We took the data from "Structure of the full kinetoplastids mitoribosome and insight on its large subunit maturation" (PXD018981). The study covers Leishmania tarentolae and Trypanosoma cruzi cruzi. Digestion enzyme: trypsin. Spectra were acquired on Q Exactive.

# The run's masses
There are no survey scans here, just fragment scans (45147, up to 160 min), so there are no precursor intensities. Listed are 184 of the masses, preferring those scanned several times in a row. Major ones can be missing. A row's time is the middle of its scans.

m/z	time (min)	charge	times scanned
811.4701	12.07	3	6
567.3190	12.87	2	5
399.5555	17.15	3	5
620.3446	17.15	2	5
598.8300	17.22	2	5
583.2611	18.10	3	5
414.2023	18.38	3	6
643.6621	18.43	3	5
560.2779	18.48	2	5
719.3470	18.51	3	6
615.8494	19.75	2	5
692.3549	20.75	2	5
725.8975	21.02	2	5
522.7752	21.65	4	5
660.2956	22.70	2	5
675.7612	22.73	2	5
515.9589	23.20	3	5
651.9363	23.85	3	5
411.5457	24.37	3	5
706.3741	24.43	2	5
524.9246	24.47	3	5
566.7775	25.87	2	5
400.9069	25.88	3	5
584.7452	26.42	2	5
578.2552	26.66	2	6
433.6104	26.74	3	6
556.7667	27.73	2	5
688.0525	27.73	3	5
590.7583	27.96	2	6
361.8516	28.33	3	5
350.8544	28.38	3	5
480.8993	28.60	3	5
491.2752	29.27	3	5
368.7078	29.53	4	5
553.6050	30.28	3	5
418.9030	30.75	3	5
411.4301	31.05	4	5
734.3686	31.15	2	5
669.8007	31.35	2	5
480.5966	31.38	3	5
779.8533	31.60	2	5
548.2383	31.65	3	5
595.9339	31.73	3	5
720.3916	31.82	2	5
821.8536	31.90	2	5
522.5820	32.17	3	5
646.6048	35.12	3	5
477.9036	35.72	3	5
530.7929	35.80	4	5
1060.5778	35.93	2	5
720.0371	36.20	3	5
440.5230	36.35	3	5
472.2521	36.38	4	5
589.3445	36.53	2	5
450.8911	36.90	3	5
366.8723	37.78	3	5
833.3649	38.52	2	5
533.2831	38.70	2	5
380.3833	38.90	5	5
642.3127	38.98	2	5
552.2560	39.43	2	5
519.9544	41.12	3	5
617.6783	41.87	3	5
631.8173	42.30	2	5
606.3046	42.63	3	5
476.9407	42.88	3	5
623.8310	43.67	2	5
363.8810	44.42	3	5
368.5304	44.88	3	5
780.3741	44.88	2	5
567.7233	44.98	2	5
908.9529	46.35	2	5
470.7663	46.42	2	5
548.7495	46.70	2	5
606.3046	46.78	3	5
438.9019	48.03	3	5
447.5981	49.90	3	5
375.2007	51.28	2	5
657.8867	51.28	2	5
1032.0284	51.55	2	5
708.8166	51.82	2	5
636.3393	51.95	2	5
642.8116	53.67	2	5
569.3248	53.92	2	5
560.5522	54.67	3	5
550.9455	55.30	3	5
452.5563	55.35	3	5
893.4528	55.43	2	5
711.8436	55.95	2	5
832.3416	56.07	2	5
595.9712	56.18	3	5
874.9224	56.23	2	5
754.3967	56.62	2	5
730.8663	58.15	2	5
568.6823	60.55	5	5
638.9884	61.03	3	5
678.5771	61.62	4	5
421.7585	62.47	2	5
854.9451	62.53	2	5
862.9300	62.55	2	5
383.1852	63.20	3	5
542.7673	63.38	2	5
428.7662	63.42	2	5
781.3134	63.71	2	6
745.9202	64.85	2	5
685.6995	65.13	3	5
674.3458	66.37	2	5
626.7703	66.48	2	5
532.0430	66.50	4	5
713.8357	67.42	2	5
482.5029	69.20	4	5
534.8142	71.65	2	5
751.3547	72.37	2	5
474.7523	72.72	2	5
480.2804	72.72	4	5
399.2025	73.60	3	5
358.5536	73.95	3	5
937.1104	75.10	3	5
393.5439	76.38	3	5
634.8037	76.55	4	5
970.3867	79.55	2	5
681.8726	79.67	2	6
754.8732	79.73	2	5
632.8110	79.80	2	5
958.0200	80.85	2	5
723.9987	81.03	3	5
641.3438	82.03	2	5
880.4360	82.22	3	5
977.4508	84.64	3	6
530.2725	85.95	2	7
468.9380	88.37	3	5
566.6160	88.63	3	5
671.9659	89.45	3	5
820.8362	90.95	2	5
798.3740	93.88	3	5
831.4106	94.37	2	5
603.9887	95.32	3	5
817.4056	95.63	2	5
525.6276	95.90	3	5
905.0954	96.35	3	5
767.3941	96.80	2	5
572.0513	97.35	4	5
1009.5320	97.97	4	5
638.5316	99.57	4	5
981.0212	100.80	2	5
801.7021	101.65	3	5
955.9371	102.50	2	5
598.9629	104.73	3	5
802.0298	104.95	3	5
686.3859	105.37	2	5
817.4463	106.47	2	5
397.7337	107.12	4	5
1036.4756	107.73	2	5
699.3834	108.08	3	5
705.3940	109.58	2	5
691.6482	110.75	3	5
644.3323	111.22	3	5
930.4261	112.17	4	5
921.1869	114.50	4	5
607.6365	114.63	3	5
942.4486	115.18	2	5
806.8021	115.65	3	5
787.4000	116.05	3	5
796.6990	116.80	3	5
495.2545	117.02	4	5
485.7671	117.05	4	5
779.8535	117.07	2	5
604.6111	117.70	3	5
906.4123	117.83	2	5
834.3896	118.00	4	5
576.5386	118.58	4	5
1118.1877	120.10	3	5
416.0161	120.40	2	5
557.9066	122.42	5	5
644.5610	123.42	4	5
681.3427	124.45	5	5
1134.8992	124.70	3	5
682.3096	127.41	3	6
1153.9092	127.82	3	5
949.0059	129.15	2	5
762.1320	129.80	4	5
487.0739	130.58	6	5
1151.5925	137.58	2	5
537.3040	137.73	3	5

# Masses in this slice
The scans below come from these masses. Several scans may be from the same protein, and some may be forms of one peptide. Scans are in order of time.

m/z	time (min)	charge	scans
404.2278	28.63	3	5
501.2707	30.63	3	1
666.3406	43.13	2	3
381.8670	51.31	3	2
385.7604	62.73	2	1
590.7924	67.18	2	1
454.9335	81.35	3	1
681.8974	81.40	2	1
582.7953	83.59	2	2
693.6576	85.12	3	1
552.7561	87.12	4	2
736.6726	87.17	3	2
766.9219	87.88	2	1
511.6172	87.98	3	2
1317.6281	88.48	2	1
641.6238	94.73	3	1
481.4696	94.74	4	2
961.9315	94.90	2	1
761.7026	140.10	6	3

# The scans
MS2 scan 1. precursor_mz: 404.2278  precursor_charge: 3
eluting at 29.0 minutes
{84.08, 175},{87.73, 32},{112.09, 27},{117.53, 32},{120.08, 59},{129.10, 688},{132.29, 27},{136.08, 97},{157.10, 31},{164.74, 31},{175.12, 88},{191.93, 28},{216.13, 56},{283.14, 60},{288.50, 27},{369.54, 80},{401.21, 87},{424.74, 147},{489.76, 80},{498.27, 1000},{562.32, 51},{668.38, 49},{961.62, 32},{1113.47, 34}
Annotated peaks: {"y1+": 175.12, "y3+": 401.21, "y6++": 424.74, "y7++": 498.27, "y8++": 562.32, "b2+": 216.13, "y5-NH3+": 668.38, "y7-NH3++": 489.76, "immonium K-NH3": 84.08, "immonium R-NH3": 112.09, "immonium F": 120.08, "immonium Y": 136.08}
Proposed peptide: SKFYKRPER, probability 95%
Source protein: Uncharacterized protein (ECC02_002258, A0A7J6YD64, Trypanosoma cruzi)

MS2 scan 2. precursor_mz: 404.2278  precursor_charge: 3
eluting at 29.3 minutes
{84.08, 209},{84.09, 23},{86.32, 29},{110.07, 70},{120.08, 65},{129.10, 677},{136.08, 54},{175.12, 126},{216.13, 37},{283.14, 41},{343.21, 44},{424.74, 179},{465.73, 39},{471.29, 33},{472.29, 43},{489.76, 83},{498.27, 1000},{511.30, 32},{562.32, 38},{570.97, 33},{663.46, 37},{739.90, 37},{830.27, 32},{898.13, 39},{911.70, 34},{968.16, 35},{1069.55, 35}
Same precursor as scan 1 and at about the same time. Shared peaks include scan 1's b2+, y1+, y6++, y7++ and y8++.
Annotated peaks: {"y1+": 175.12, "y5++": 343.21, "y6++": 424.74, "y7++": 498.27, "y8++": 562.32, "b2+": 216.13, "y7-NH3++": 489.76, "internal KRPE": 511.30, "immonium K-NH3": 84.08, "immonium F": 120.08, "immonium Y": 136.08}
Proposed peptide: SKFYKRPER, probability 95%
Source protein: Uncharacterized protein (ECC02_002258, A0A7J6YD64, Trypanosoma cruzi)

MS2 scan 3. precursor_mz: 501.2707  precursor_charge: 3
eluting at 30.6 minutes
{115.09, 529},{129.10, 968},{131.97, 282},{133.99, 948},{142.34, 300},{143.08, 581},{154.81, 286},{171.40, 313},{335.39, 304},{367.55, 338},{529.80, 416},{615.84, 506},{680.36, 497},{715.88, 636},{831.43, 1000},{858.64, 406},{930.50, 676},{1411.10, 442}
Annotated peaks: {"y7+": 831.43, "y8+": 930.50, "y9++": 529.80, "y11++": 615.84, "y12++": 680.36, "y13++": 715.88, "b2+": 143.08, "a2+": 115.09}
Proposed peptide: AAEATKVAEAEKQR, probability 90%
Source protein: Putative R27-2 protein (C3747_1g446, A0A2V2XR79, Trypanosoma cruzi)

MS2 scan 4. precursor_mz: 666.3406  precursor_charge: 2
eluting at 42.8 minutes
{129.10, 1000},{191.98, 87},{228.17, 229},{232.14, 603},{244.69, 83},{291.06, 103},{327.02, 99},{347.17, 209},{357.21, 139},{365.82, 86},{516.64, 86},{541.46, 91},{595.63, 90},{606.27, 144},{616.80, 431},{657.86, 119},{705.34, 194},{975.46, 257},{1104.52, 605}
Annotated peaks: {"y2+": 232.14, "y3+": 347.17, "y5+": 606.27, "y6+": 705.34, "y9+": 975.46, "y10+": 1104.52, "y11++": 616.80, "b2+": 228.17, "b3+": 357.21}
Proposed peptide: VKEGNVVC[+57.0215]VN[+0.9840]GR, probability 99%
Source protein: Putative RNA editing complex protein MP18 (C3747_73g19, A0A2V2VUV3, Trypanosoma cruzi)

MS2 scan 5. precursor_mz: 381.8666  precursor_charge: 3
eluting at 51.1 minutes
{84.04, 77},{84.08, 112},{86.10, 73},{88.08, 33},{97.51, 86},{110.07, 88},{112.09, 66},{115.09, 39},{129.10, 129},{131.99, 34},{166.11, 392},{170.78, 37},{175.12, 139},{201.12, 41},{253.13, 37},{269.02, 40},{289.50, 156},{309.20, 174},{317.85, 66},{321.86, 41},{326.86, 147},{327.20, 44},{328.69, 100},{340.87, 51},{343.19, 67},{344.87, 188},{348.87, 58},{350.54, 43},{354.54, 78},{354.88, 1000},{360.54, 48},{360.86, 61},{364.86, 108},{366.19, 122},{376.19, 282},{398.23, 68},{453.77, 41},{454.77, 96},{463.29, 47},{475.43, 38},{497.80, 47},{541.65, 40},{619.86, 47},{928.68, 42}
Annotated peaks: -
Proposed peptide: no peptide assigned

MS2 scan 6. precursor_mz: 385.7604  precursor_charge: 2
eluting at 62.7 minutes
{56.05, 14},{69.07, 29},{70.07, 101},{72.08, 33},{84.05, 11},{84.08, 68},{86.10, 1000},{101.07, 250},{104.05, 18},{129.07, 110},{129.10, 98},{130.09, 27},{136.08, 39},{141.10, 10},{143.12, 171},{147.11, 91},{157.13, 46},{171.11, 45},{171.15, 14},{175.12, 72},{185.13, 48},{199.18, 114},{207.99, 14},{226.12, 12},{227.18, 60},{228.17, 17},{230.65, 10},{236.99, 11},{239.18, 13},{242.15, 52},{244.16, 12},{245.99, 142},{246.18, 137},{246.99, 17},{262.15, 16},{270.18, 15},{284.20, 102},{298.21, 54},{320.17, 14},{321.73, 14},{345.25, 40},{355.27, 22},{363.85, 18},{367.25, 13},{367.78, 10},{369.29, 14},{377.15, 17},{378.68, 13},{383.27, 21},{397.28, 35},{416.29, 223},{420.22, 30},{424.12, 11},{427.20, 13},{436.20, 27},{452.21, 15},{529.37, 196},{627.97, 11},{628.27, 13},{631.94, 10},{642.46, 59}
Annotated peaks: {"y1+": 147.11, "y2+": 246.18, "y3+": 345.25, "y4+": 416.29, "y5+": 529.37, "y6+": 642.46, "y6++": 321.73, "b2+": 129.07, "b3+": 242.15, "y1-H2O+": 129.10, "y1-NH3+": 130.09, "y2-H2O+": 228.17, "a2+": 101.07, "internal AV-CO": 143.12, "internal AI-CO": 157.13, "internal AV": 171.11, "internal AI": 185.13, "internal II-CO": 199.18, "internal II": 227.18, "internal AVV": 270.18, "internal IAV": 284.20, "internal AII": 298.21, "internal IAVV": 383.27, "internal IIAV": 397.28, "immonium V": 72.08, "immonium K-NH3": 84.08, "immonium L/I": 86.10}
Proposed peptide: GAIIAVVK, probability 95%
Source protein: Uncharacterized protein (ECC02_002258, A0A7J6YD64, Trypanosoma cruzi)

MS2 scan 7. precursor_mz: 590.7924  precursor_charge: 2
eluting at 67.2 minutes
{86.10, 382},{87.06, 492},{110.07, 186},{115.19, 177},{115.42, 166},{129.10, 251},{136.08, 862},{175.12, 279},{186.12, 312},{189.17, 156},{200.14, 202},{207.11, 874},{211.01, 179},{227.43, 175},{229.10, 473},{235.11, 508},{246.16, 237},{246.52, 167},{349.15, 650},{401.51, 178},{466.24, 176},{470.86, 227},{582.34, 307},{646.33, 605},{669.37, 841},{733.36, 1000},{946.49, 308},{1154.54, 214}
Annotated peaks: {"y1+": 175.12, "y5+": 646.33, "y6+": 733.36, "y8+": 946.49, "b2+": 235.11, "b3+": 349.15, "y5-CH4SO+": 582.34, "y6-CH4SO+": 669.37, "a2+": 207.11, "immonium L/I": 86.10, "immonium N": 87.06, "immonium Y": 136.08}
Proposed peptide: AYNVSPNM[+15.9949]LR, probability 99%
Source protein: Uncharacterized protein (ECC02_002258, A0A7J6YD64, Trypanosoma cruzi)

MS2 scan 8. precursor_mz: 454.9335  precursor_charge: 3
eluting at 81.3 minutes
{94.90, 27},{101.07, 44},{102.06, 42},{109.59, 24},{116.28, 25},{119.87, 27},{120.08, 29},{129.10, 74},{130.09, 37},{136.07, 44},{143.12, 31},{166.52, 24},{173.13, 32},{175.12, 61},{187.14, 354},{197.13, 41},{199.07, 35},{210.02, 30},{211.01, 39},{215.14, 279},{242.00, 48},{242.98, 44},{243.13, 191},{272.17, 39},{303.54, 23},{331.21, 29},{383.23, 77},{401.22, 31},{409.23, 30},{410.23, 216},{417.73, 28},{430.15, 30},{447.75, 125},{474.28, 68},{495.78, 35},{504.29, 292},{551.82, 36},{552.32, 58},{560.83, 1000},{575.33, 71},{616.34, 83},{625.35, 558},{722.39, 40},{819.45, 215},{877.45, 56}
Annotated peaks: {"y1+": 175.12, "y2+": 272.17, "y3+": 409.23, "y6++": 383.23, "y7++": 447.75, "y8++": 504.29, "y9++": 560.83, "y10++": 625.35, "b2+": 243.13, "y7-NH3+": 877.45, "y8-NH3++": 495.78, "y9-H2O++": 551.82, "y9-NH3++": 552.32, "y10-H2O++": 616.34, "a2+": 215.14, "immonium E": 102.06}
Proposed peptide: LELLESIRHPR, probability 99%
Source protein: Uncharacterized protein (ECC02_002258, A0A7J6YD64, Trypanosoma cruzi)

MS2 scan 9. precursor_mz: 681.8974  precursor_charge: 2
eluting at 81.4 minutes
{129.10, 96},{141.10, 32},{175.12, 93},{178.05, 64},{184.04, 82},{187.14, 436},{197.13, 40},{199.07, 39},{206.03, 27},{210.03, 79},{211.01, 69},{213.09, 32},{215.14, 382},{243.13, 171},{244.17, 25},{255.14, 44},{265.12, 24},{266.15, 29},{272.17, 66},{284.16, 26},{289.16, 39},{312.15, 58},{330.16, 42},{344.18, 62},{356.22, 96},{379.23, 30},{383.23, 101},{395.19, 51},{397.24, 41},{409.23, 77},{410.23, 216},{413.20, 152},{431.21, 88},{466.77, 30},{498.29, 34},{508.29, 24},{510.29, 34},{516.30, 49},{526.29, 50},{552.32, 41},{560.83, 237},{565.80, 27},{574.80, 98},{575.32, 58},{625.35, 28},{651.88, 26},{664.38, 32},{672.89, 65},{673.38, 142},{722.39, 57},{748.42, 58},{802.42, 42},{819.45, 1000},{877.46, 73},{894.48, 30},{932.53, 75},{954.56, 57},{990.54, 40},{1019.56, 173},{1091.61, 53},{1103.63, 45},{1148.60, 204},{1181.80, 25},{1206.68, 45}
Same neutral mass as scan 8, at another charge and at about the same time. Recurring here: that scan's b2+, y1+, y2+, y3+, y6++, y9++ and y10++.
Annotated peaks: {"y1+": 175.12, "y2+": 272.17, "y3+": 409.23, "y6++": 383.23, "y7+": 894.48, "y9++": 560.83, "y10++": 625.35, "b2+": 243.13, "b3+": 356.22, "b8+": 954.56, "b9+": 1091.61, "y2-NH3+": 255.14, "y6-NH3+": 748.42, "y7-NH3+": 877.46, "y8-NH3+": 990.54, "y9-NH3+": 1103.63, "y9-NH3++": 552.32, "a2+": 215.14, "precursor-H2O++": 672.89, "precursor-NH3++": 673.38, "internal LES-H2O": 312.15, "internal LES": 330.16}
Proposed peptide: LELLESIRHPR, probability 99%
Source protein: Uncharacterized protein (ECC02_002258, A0A7J6YD64, Trypanosoma cruzi)

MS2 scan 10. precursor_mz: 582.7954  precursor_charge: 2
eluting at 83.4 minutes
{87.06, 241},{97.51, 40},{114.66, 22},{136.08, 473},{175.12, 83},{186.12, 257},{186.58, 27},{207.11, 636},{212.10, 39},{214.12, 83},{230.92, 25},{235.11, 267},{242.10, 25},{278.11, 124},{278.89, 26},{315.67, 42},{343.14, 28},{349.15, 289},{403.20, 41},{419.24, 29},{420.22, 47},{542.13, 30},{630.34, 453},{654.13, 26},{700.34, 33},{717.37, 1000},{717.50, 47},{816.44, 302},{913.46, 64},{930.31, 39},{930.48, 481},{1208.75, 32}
Relative to scan 7, this peptide measures about 15.99 Da lighter. Shared peaks include that scan's b2+, b3+ and y1+. Shifted by that mass: that scan's y5+ to 630.34, y6+ to 717.37, y8+ to 930.48.
Annotated peaks: {"y1+": 175.12, "y3+": 419.24, "y5+": 630.34, "y5++": 315.67, "y6+": 717.37, "y7+": 816.44, "y8+": 930.48, "b2+": 235.11, "b3+": 349.15, "y6-NH3+": 700.34, "y8-NH3+": 913.46, "a2+": 207.11, "internal NV-CO": 186.12, "internal PN": 212.10, "internal NV": 214.12, "internal YN": 278.11, "internal PNM": 343.14, "immonium N": 87.06, "immonium Y": 136.08}
Proposed peptide: AYNVSPNMLR, probability 99%
Source protein: Uncharacterized protein (ECC02_002258, A0A7J6YD64, Trypanosoma cruzi)

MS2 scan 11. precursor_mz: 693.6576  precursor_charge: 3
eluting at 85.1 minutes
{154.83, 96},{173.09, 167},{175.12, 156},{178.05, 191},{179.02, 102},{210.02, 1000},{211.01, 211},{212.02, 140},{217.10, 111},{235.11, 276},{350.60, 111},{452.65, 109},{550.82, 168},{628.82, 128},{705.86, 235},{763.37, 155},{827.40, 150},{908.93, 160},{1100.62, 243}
Annotated peaks: {"y1+": 175.12, "y10++": 705.86, "y11++": 763.37, "y12++": 827.40, "y13++": 908.93, "y9-NH3++": 628.82, "a2+": 235.11}
Proposed peptide: DFYQDHTYHNQWIRR, probability 90%
Source protein: Uncharacterized protein (ECC02_002258, A0A7J6YD64, Trypanosoma cruzi)

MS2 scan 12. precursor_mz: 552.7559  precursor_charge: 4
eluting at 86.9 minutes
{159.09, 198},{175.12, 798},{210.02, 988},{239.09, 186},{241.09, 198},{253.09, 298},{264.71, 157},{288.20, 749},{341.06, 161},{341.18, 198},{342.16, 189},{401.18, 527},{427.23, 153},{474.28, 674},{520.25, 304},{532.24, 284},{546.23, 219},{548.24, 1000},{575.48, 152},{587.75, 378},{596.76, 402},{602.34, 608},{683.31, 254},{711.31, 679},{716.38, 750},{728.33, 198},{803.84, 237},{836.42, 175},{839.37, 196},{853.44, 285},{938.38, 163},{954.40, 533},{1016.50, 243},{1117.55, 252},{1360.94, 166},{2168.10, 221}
Annotated peaks: {"y1+": 175.12, "y2+": 288.20, "y3+": 474.28, "y4+": 602.34, "y5+": 716.38, "y6+": 853.44, "y6++": 427.23, "y7+": 1016.50, "y8+": 1117.55, "b3+": 401.18, "b4+": 548.24, "b5+": 711.31, "b6+": 839.37, "b7+": 954.40, "b8++": 546.23, "b9++": 596.76, "b12++": 803.84, "y6-NH3+": 836.42, "b9-H2O++": 587.75, "a4+": 520.25, "a5+": 683.31, "internal DH": 253.09, "immonium W": 159.09}
Proposed peptide: ERDFYQDHTYHNQWIR, probability 95%
Source protein: Uncharacterized protein (ECC02_002258, A0A7J6YD64, Trypanosoma cruzi)

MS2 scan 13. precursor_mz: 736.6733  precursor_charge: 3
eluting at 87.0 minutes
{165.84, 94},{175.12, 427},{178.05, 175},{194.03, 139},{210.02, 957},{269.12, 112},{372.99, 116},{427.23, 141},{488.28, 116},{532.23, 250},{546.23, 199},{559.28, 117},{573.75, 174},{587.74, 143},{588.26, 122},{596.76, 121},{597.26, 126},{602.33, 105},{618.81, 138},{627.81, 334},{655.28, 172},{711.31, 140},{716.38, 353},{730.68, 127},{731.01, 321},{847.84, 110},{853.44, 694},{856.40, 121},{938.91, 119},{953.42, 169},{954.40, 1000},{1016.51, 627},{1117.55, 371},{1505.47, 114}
Same neutral mass as scan 12, in a different charge state and at about the same time. Recurring here: scan 12's b9++, y1+, y4+, y5+, y6+, y6++, y7+ and y8+.
Annotated peaks: {"y1+": 175.12, "y4+": 602.33, "y5+": 716.38, "y6+": 853.44, "y6++": 427.23, "y7+": 1016.51, "y8+": 1117.55, "y8++": 559.28, "y9++": 627.81, "b5+": 711.31, "b7+": 954.40, "b8++": 546.23, "b9++": 596.76, "y9-H2O++": 618.81, "y14-NH3++": 953.42, "b2-NH3+": 269.12, "b9-H2O++": 587.74, "precursor-H2O+++": 730.68, "precursor-NH3+++": 731.01, "b9++ M+1": 597.26}
Proposed peptide: ERDFYQDHTYHNQWIR, probability 99%
Source protein: Uncharacterized protein (ECC02_002258, A0A7J6YD64, Trypanosoma cruzi)

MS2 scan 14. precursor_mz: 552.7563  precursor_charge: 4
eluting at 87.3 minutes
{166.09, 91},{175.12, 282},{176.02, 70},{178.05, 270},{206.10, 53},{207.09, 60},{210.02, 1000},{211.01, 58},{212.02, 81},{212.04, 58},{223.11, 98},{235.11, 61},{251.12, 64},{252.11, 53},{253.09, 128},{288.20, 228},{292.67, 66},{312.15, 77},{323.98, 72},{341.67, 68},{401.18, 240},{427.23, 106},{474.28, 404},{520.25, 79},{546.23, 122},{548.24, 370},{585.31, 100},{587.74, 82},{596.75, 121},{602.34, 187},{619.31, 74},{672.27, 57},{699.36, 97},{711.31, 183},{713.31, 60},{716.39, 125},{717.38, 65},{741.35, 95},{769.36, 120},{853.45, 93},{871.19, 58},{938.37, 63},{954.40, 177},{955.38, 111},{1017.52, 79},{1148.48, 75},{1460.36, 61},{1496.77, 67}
Same precursor as scan 12 and at about the same time. Shared peaks include scan 12's b9++, y1+, y2+, y3+, y4+, y5+, y6+ and y6++.
Annotated peaks: {"y1+": 175.12, "y2+": 288.20, "y3+": 474.28, "y4+": 602.34, "y5+": 716.39, "y6+": 853.45, "y6++": 427.23, "b3+": 401.18, "b4+": 548.24, "b5+": 711.31, "b7+": 954.40, "b8++": 546.23, "b9++": 596.75, "y4-NH3+": 585.31, "y5-NH3+": 699.36, "b9-H2O++": 587.74, "a4+": 520.25, "internal DH": 253.09}
Proposed peptide: ERDFYQDHTYHNQWIR, probability 99%
Source protein: Uncharacterized protein (ECC02_002258, A0A7J6YD64, Trypanosoma cruzi)

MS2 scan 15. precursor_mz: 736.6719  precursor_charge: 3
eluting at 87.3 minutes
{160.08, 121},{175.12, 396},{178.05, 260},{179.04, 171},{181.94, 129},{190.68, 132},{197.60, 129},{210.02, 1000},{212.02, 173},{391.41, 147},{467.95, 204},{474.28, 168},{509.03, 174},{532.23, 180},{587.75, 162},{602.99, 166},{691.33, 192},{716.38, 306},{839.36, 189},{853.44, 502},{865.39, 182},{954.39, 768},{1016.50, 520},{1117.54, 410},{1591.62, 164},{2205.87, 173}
The same neutral mass as scan 12, at another charge and at about the same time. Recurring here: scan 12's b6+, b7+, y1+, y3+, y5+, y6+, y7+ and y8+.
Annotated peaks: {"y1+": 175.12, "y3+": 474.28, "y5+": 716.38, "y6+": 853.44, "y7+": 1016.50, "y8+": 1117.54, "b6+": 839.36, "b7+": 954.39, "b9-H2O++": 587.75}
Proposed peptide: ERDFYQDHTYHNQWIR, probability 99%
Source protein: Uncharacterized protein (ECC02_002258, A0A7J6YD64, Trypanosoma cruzi)

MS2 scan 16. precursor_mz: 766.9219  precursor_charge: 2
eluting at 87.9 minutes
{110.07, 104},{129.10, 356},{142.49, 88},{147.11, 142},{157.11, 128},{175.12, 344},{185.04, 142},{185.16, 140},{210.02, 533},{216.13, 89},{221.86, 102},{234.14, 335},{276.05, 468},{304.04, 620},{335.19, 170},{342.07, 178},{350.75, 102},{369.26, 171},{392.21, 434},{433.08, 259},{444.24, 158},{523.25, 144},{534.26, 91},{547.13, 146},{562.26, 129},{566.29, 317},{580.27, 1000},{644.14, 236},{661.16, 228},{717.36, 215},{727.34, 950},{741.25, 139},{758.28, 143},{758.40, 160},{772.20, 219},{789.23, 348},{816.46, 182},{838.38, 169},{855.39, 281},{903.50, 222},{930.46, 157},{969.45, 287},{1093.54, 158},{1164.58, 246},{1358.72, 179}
Compared with scan 10, the neutral mass is about 368.25 Da heavier. Shared peaks include that scan's y1+, y6+ and y8+.
Annotated peaks: {"y1+": 175.12, "y6+": 717.36, "y8+": 930.46, "y9+": 1093.54, "y10+": 1164.58, "b3+": 369.26, "b7+": 816.46, "b8+": 903.50, "b12+": 1358.72, "y1-H2O+": 157.11, "a2+": 185.16, "precursor-NH3++": 758.40}
Proposed peptide: VLRAYNVSPNMLR, probability 99%
Source protein: Uncharacterized protein (ECC02_002258, A0A7J6YD64, Trypanosoma cruzi)

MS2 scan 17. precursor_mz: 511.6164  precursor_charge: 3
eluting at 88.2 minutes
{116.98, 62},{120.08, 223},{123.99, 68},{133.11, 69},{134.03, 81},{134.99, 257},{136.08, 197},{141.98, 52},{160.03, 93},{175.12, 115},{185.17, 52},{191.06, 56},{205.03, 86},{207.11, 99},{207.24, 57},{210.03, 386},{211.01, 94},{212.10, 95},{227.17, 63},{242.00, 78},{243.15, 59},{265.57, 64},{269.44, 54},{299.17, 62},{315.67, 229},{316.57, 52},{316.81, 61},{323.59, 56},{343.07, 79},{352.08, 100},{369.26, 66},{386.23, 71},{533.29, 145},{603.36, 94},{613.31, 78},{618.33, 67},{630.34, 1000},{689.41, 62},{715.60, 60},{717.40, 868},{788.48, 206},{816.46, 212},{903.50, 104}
The same neutral mass as scan 16, at another charge and at about the same time. Shared peaks include that scan's b3+, b7+, b8+ and y1+.
Annotated peaks: {"y1+": 175.12, "y4+": 533.29, "y5+": 630.34, "y5++": 315.67, "b3+": 369.26, "b5+": 603.36, "b6+": 717.40, "b7+": 816.46, "b8+": 903.50, "y5-NH3+": 613.31, "a2+": 185.17, "a6+": 689.41, "a7+": 788.48, "internal PN": 212.10, "immonium Y": 136.08}
Proposed peptide: VLRAYNVSPNMLR, probability 99%
Source protein: Uncharacterized protein (ECC02_002258, A0A7J6YD64, Trypanosoma cruzi)

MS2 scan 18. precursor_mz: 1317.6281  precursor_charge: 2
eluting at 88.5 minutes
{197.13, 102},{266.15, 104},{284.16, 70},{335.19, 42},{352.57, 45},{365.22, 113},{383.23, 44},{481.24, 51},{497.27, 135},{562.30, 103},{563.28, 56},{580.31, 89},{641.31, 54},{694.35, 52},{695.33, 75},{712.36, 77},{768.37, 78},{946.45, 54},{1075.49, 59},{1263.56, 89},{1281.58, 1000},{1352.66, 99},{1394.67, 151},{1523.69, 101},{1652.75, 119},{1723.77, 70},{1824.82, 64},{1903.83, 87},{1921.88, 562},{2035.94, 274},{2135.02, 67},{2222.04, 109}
Annotated peaks: {"y3+": 335.19, "y8+": 768.37, "y13+": 1281.58, "y13++": 641.31, "y14+": 1394.67, "y15+": 1523.69, "y16+": 1652.75, "y17+": 1723.77, "y18+": 1824.82, "y19+": 1921.88, "y20+": 2035.94, "y21+": 2135.02, "y22+": 2222.04, "b7+": 712.36, "b13+": 1352.66, "y13-H2O+": 1263.56, "b5-H2O+": 481.24, "b6-H2O+": 580.31, "b7-H2O+": 694.35, "b7-NH3+": 695.33, "internal PV": 197.13, "internal PVS-H2O": 266.15, "internal PVS": 284.16, "internal PVSV": 383.23, "internal PVSVN": 497.27}
Proposed peptide: NTPVSVNPTAEEIPAESESGTTSKTS selected as M+1, probability 90%
Source protein: Putative RNA editing complex protein MP18 (C3747_73g19, A0A2V2VUV3, Trypanosoma cruzi)

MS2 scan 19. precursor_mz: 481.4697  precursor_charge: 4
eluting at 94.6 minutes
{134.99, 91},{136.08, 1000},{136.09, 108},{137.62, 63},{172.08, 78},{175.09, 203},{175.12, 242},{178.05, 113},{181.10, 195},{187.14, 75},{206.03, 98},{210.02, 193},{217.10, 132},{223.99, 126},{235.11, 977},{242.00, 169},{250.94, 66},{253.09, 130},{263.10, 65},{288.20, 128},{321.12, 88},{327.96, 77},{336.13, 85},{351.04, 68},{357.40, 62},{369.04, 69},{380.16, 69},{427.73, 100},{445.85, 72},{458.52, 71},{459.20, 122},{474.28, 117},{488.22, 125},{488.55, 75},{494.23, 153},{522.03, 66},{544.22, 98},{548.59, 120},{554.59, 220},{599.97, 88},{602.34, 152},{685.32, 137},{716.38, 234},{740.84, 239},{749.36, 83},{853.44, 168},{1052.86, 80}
Compared with scan 11, this peptide measures about 156.10 Da lighter. The peaks in common include scan 11's y1+. Moved by the same mass, divided by the ion's charge: scan 11's y11++ to 685.32 (y10++ here), y12++ to 749.36 (y11++ here).
Annotated peaks: {"y1+": 175.12, "y2+": 288.20, "y3+": 474.28, "y4+": 602.34, "y5+": 716.38, "y6+": 853.44, "y10++": 685.32, "y11++": 749.36, "b2+": 263.10, "y11-NH3++": 740.84, "a2+": 235.11, "internal DH": 253.09, "immonium Y": 136.08}
Proposed peptide: DFYQDHTYHNQWIR, probability 99%
Source protein: Uncharacterized protein (ECC02_002258, A0A7J6YD64, Trypanosoma cruzi)

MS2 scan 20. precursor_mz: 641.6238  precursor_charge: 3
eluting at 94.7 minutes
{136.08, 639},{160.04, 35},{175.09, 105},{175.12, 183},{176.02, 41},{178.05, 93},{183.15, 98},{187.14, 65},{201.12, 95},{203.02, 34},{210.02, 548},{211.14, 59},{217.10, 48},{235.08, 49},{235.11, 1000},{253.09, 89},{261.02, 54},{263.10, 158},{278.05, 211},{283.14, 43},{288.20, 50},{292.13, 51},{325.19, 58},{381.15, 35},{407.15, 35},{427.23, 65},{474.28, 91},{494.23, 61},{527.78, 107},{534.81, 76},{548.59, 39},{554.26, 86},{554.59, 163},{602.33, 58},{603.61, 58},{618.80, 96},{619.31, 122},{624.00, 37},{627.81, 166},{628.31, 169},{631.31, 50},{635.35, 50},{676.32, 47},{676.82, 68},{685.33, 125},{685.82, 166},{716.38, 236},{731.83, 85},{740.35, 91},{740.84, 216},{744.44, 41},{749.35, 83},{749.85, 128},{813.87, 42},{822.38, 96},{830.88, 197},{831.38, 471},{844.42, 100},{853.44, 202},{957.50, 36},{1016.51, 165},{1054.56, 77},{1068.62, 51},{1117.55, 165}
Same neutral mass as scan 19, at another charge and at about the same time. Shared peaks include that scan's b2+, y1+, y2+, y3+, y5+, y6+, y10++ and y11++.
Annotated peaks: {"y1+": 175.12, "y2+": 288.20, "y3+": 474.28, "y5+": 716.38, "y6+": 853.44, "y6++": 427.23, "y7+": 1016.51, "y8+": 1117.55, "y9++": 627.81, "y10++": 685.33, "y11++": 749.35, "y12++": 830.88, "y12+++": 554.26, "b2+": 263.10, "y9-H2O++": 618.80, "y10-H2O++": 676.32, "y11-H2O++": 740.35, "y11-NH3++": 740.84, "a2+": 235.11, "internal DH": 253.09, "internal YQ": 292.13, "internal QDH": 381.15, "internal YQD": 407.15, "immonium Y": 136.08, "y12+++ M+1": 554.59, "y9-H2O++ M+1": 619.31, "y9++ M+1": 628.31, "y10-H2O++ M+1": 676.82, "y11++ M+1": 749.85}
Proposed peptide: DFYQDHTYHNQWIR, probability 99%
Source protein: Uncharacterized protein (ECC02_002258, A0A7J6YD64, Trypanosoma cruzi)

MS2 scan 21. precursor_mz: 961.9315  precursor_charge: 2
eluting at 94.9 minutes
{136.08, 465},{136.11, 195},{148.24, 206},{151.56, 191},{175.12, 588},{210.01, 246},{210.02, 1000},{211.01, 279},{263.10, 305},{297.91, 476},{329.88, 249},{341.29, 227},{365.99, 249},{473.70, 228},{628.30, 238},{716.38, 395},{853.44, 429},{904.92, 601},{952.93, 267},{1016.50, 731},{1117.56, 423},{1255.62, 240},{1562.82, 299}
The same neutral mass as scan 20, in a different charge state and at about the same time. Recurring here: scan 20's b2+, y1+, y5+, y6+, y7+ and y8+.
Annotated peaks: {"y1+": 175.12, "y5+": 716.38, "y6+": 853.44, "y7+": 1016.50, "y8+": 1117.56, "b2+": 263.10, "precursor-H2O++": 952.93, "immonium Y": 136.08}
Proposed peptide: DFYQDHTYHNQWIR, probability 90%
Source protein: Uncharacterized protein (ECC02_002258, A0A7J6YD64, Trypanosoma cruzi)

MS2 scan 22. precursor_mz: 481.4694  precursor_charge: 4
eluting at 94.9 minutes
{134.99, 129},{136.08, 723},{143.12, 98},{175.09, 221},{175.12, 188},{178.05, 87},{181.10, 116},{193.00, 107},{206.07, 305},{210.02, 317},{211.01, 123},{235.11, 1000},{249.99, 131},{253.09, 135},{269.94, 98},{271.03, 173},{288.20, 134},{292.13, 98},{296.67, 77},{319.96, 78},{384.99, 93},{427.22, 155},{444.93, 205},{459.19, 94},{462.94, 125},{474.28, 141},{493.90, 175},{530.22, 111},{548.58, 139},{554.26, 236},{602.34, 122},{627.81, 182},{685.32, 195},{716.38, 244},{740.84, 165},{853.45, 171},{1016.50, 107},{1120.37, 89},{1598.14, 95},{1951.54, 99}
The same neutral mass as scan 21, at another charge and at about the same time. Shared peaks include that scan's y1+, y5+, y6+ and y7+.
Annotated peaks: {"y1+": 175.12, "y2+": 288.20, "y3+": 474.28, "y4+": 602.34, "y5+": 716.38, "y6+": 853.45, "y6++": 427.22, "y7+": 1016.50, "y9++": 627.81, "y10++": 685.32, "y12+++": 554.26, "y11-NH3++": 740.84, "a2+": 235.11, "internal DH": 253.09, "internal YQ": 292.13, "immonium Y": 136.08}
Proposed peptide: DFYQDHTYHNQWIR, probability 99%
Source protein: Uncharacterized protein (ECC02_002258, A0A7J6YD64, Trypanosoma cruzi)

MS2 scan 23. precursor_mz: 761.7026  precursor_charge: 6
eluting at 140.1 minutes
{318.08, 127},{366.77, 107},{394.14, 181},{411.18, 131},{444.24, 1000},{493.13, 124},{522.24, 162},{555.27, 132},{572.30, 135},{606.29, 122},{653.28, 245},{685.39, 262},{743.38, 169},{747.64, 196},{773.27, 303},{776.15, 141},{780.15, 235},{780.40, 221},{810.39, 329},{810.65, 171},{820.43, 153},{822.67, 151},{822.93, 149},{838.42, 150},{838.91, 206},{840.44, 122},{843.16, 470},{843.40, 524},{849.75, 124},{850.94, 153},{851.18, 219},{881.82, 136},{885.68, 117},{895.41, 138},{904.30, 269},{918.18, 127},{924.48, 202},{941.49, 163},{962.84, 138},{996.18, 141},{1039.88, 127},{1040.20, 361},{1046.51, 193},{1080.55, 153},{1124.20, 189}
Annotated peaks: -
Proposed peptide: no reliable match

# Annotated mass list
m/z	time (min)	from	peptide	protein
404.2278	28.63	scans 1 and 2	SKFYKRPER	Uncharacterized protein (A0A7J6YD64)
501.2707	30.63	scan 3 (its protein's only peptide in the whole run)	AAEATKVAEAEKQR	Putative R27-2 protein (A0A2V2XR79) (rests on one peptide)
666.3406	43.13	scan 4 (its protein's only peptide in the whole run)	VKEGNVVC[+57.0215]VN[+0.9840]GR	Putative RNA editing complex protein MP18 (A0A2V2VUV3) (rests on one peptide)
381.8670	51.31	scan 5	unknown	-
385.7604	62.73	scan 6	GAIIAVVK	Uncharacterized protein (A0A7J6YD64)
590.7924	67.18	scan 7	AYNVSPNM[+15.9949]LR	Uncharacterized protein (A0A7J6YD64)
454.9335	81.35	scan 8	LELLESIRHPR	Uncharacterized protein (A0A7J6YD64)
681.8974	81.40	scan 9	LELLESIRHPR	Uncharacterized protein (A0A7J6YD64)
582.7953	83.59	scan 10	AYNVSPNMLR	Uncharacterized protein (A0A7J6YD64)
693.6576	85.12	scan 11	DFYQDHTYHNQWIRR	Uncharacterized protein (A0A7J6YD64)
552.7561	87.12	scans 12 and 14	ERDFYQDHTYHNQWIR	Uncharacterized protein (A0A7J6YD64)
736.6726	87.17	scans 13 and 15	ERDFYQDHTYHNQWIR	Uncharacterized protein (A0A7J6YD64)
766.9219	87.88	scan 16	VLRAYNVSPNMLR	Uncharacterized protein (A0A7J6YD64)
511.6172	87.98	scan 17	VLRAYNVSPNMLR	Uncharacterized protein (A0A7J6YD64)
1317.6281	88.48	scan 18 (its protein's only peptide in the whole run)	NTPVSVNPTAEEIPAESESGTTSKTS selected as M+1	Putative RNA editing complex protein MP18 (A0A2V2VUV3) (rests on one peptide)
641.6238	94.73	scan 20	DFYQDHTYHNQWIR	Uncharacterized protein (A0A7J6YD64)
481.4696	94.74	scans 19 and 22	DFYQDHTYHNQWIR	Uncharacterized protein (A0A7J6YD64)
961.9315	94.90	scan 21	DFYQDHTYHNQWIR	Uncharacterized protein (A0A7J6YD64)
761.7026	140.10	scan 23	unknown	-

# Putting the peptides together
- Scans 1, 2, 6, 7, 8, 9, 10, 11, 12, 13, 14, 15, 16, 17, 19, 20, 21 and 22: 8 peptides of Uncharacterized protein (ECC02_002258, A0A7J6YD64, Trypanosoma cruzi). These scans cover residues 9-30, 56-83 and 129-136 of its 377 residues.
- Scans 4 and 18: 2 peptides of Putative RNA editing complex protein MP18 (C3747_73g19, A0A2V2VUV3, Trypanosoma cruzi). These scans cover residues 87-98 and 136-161 of its 161 residues.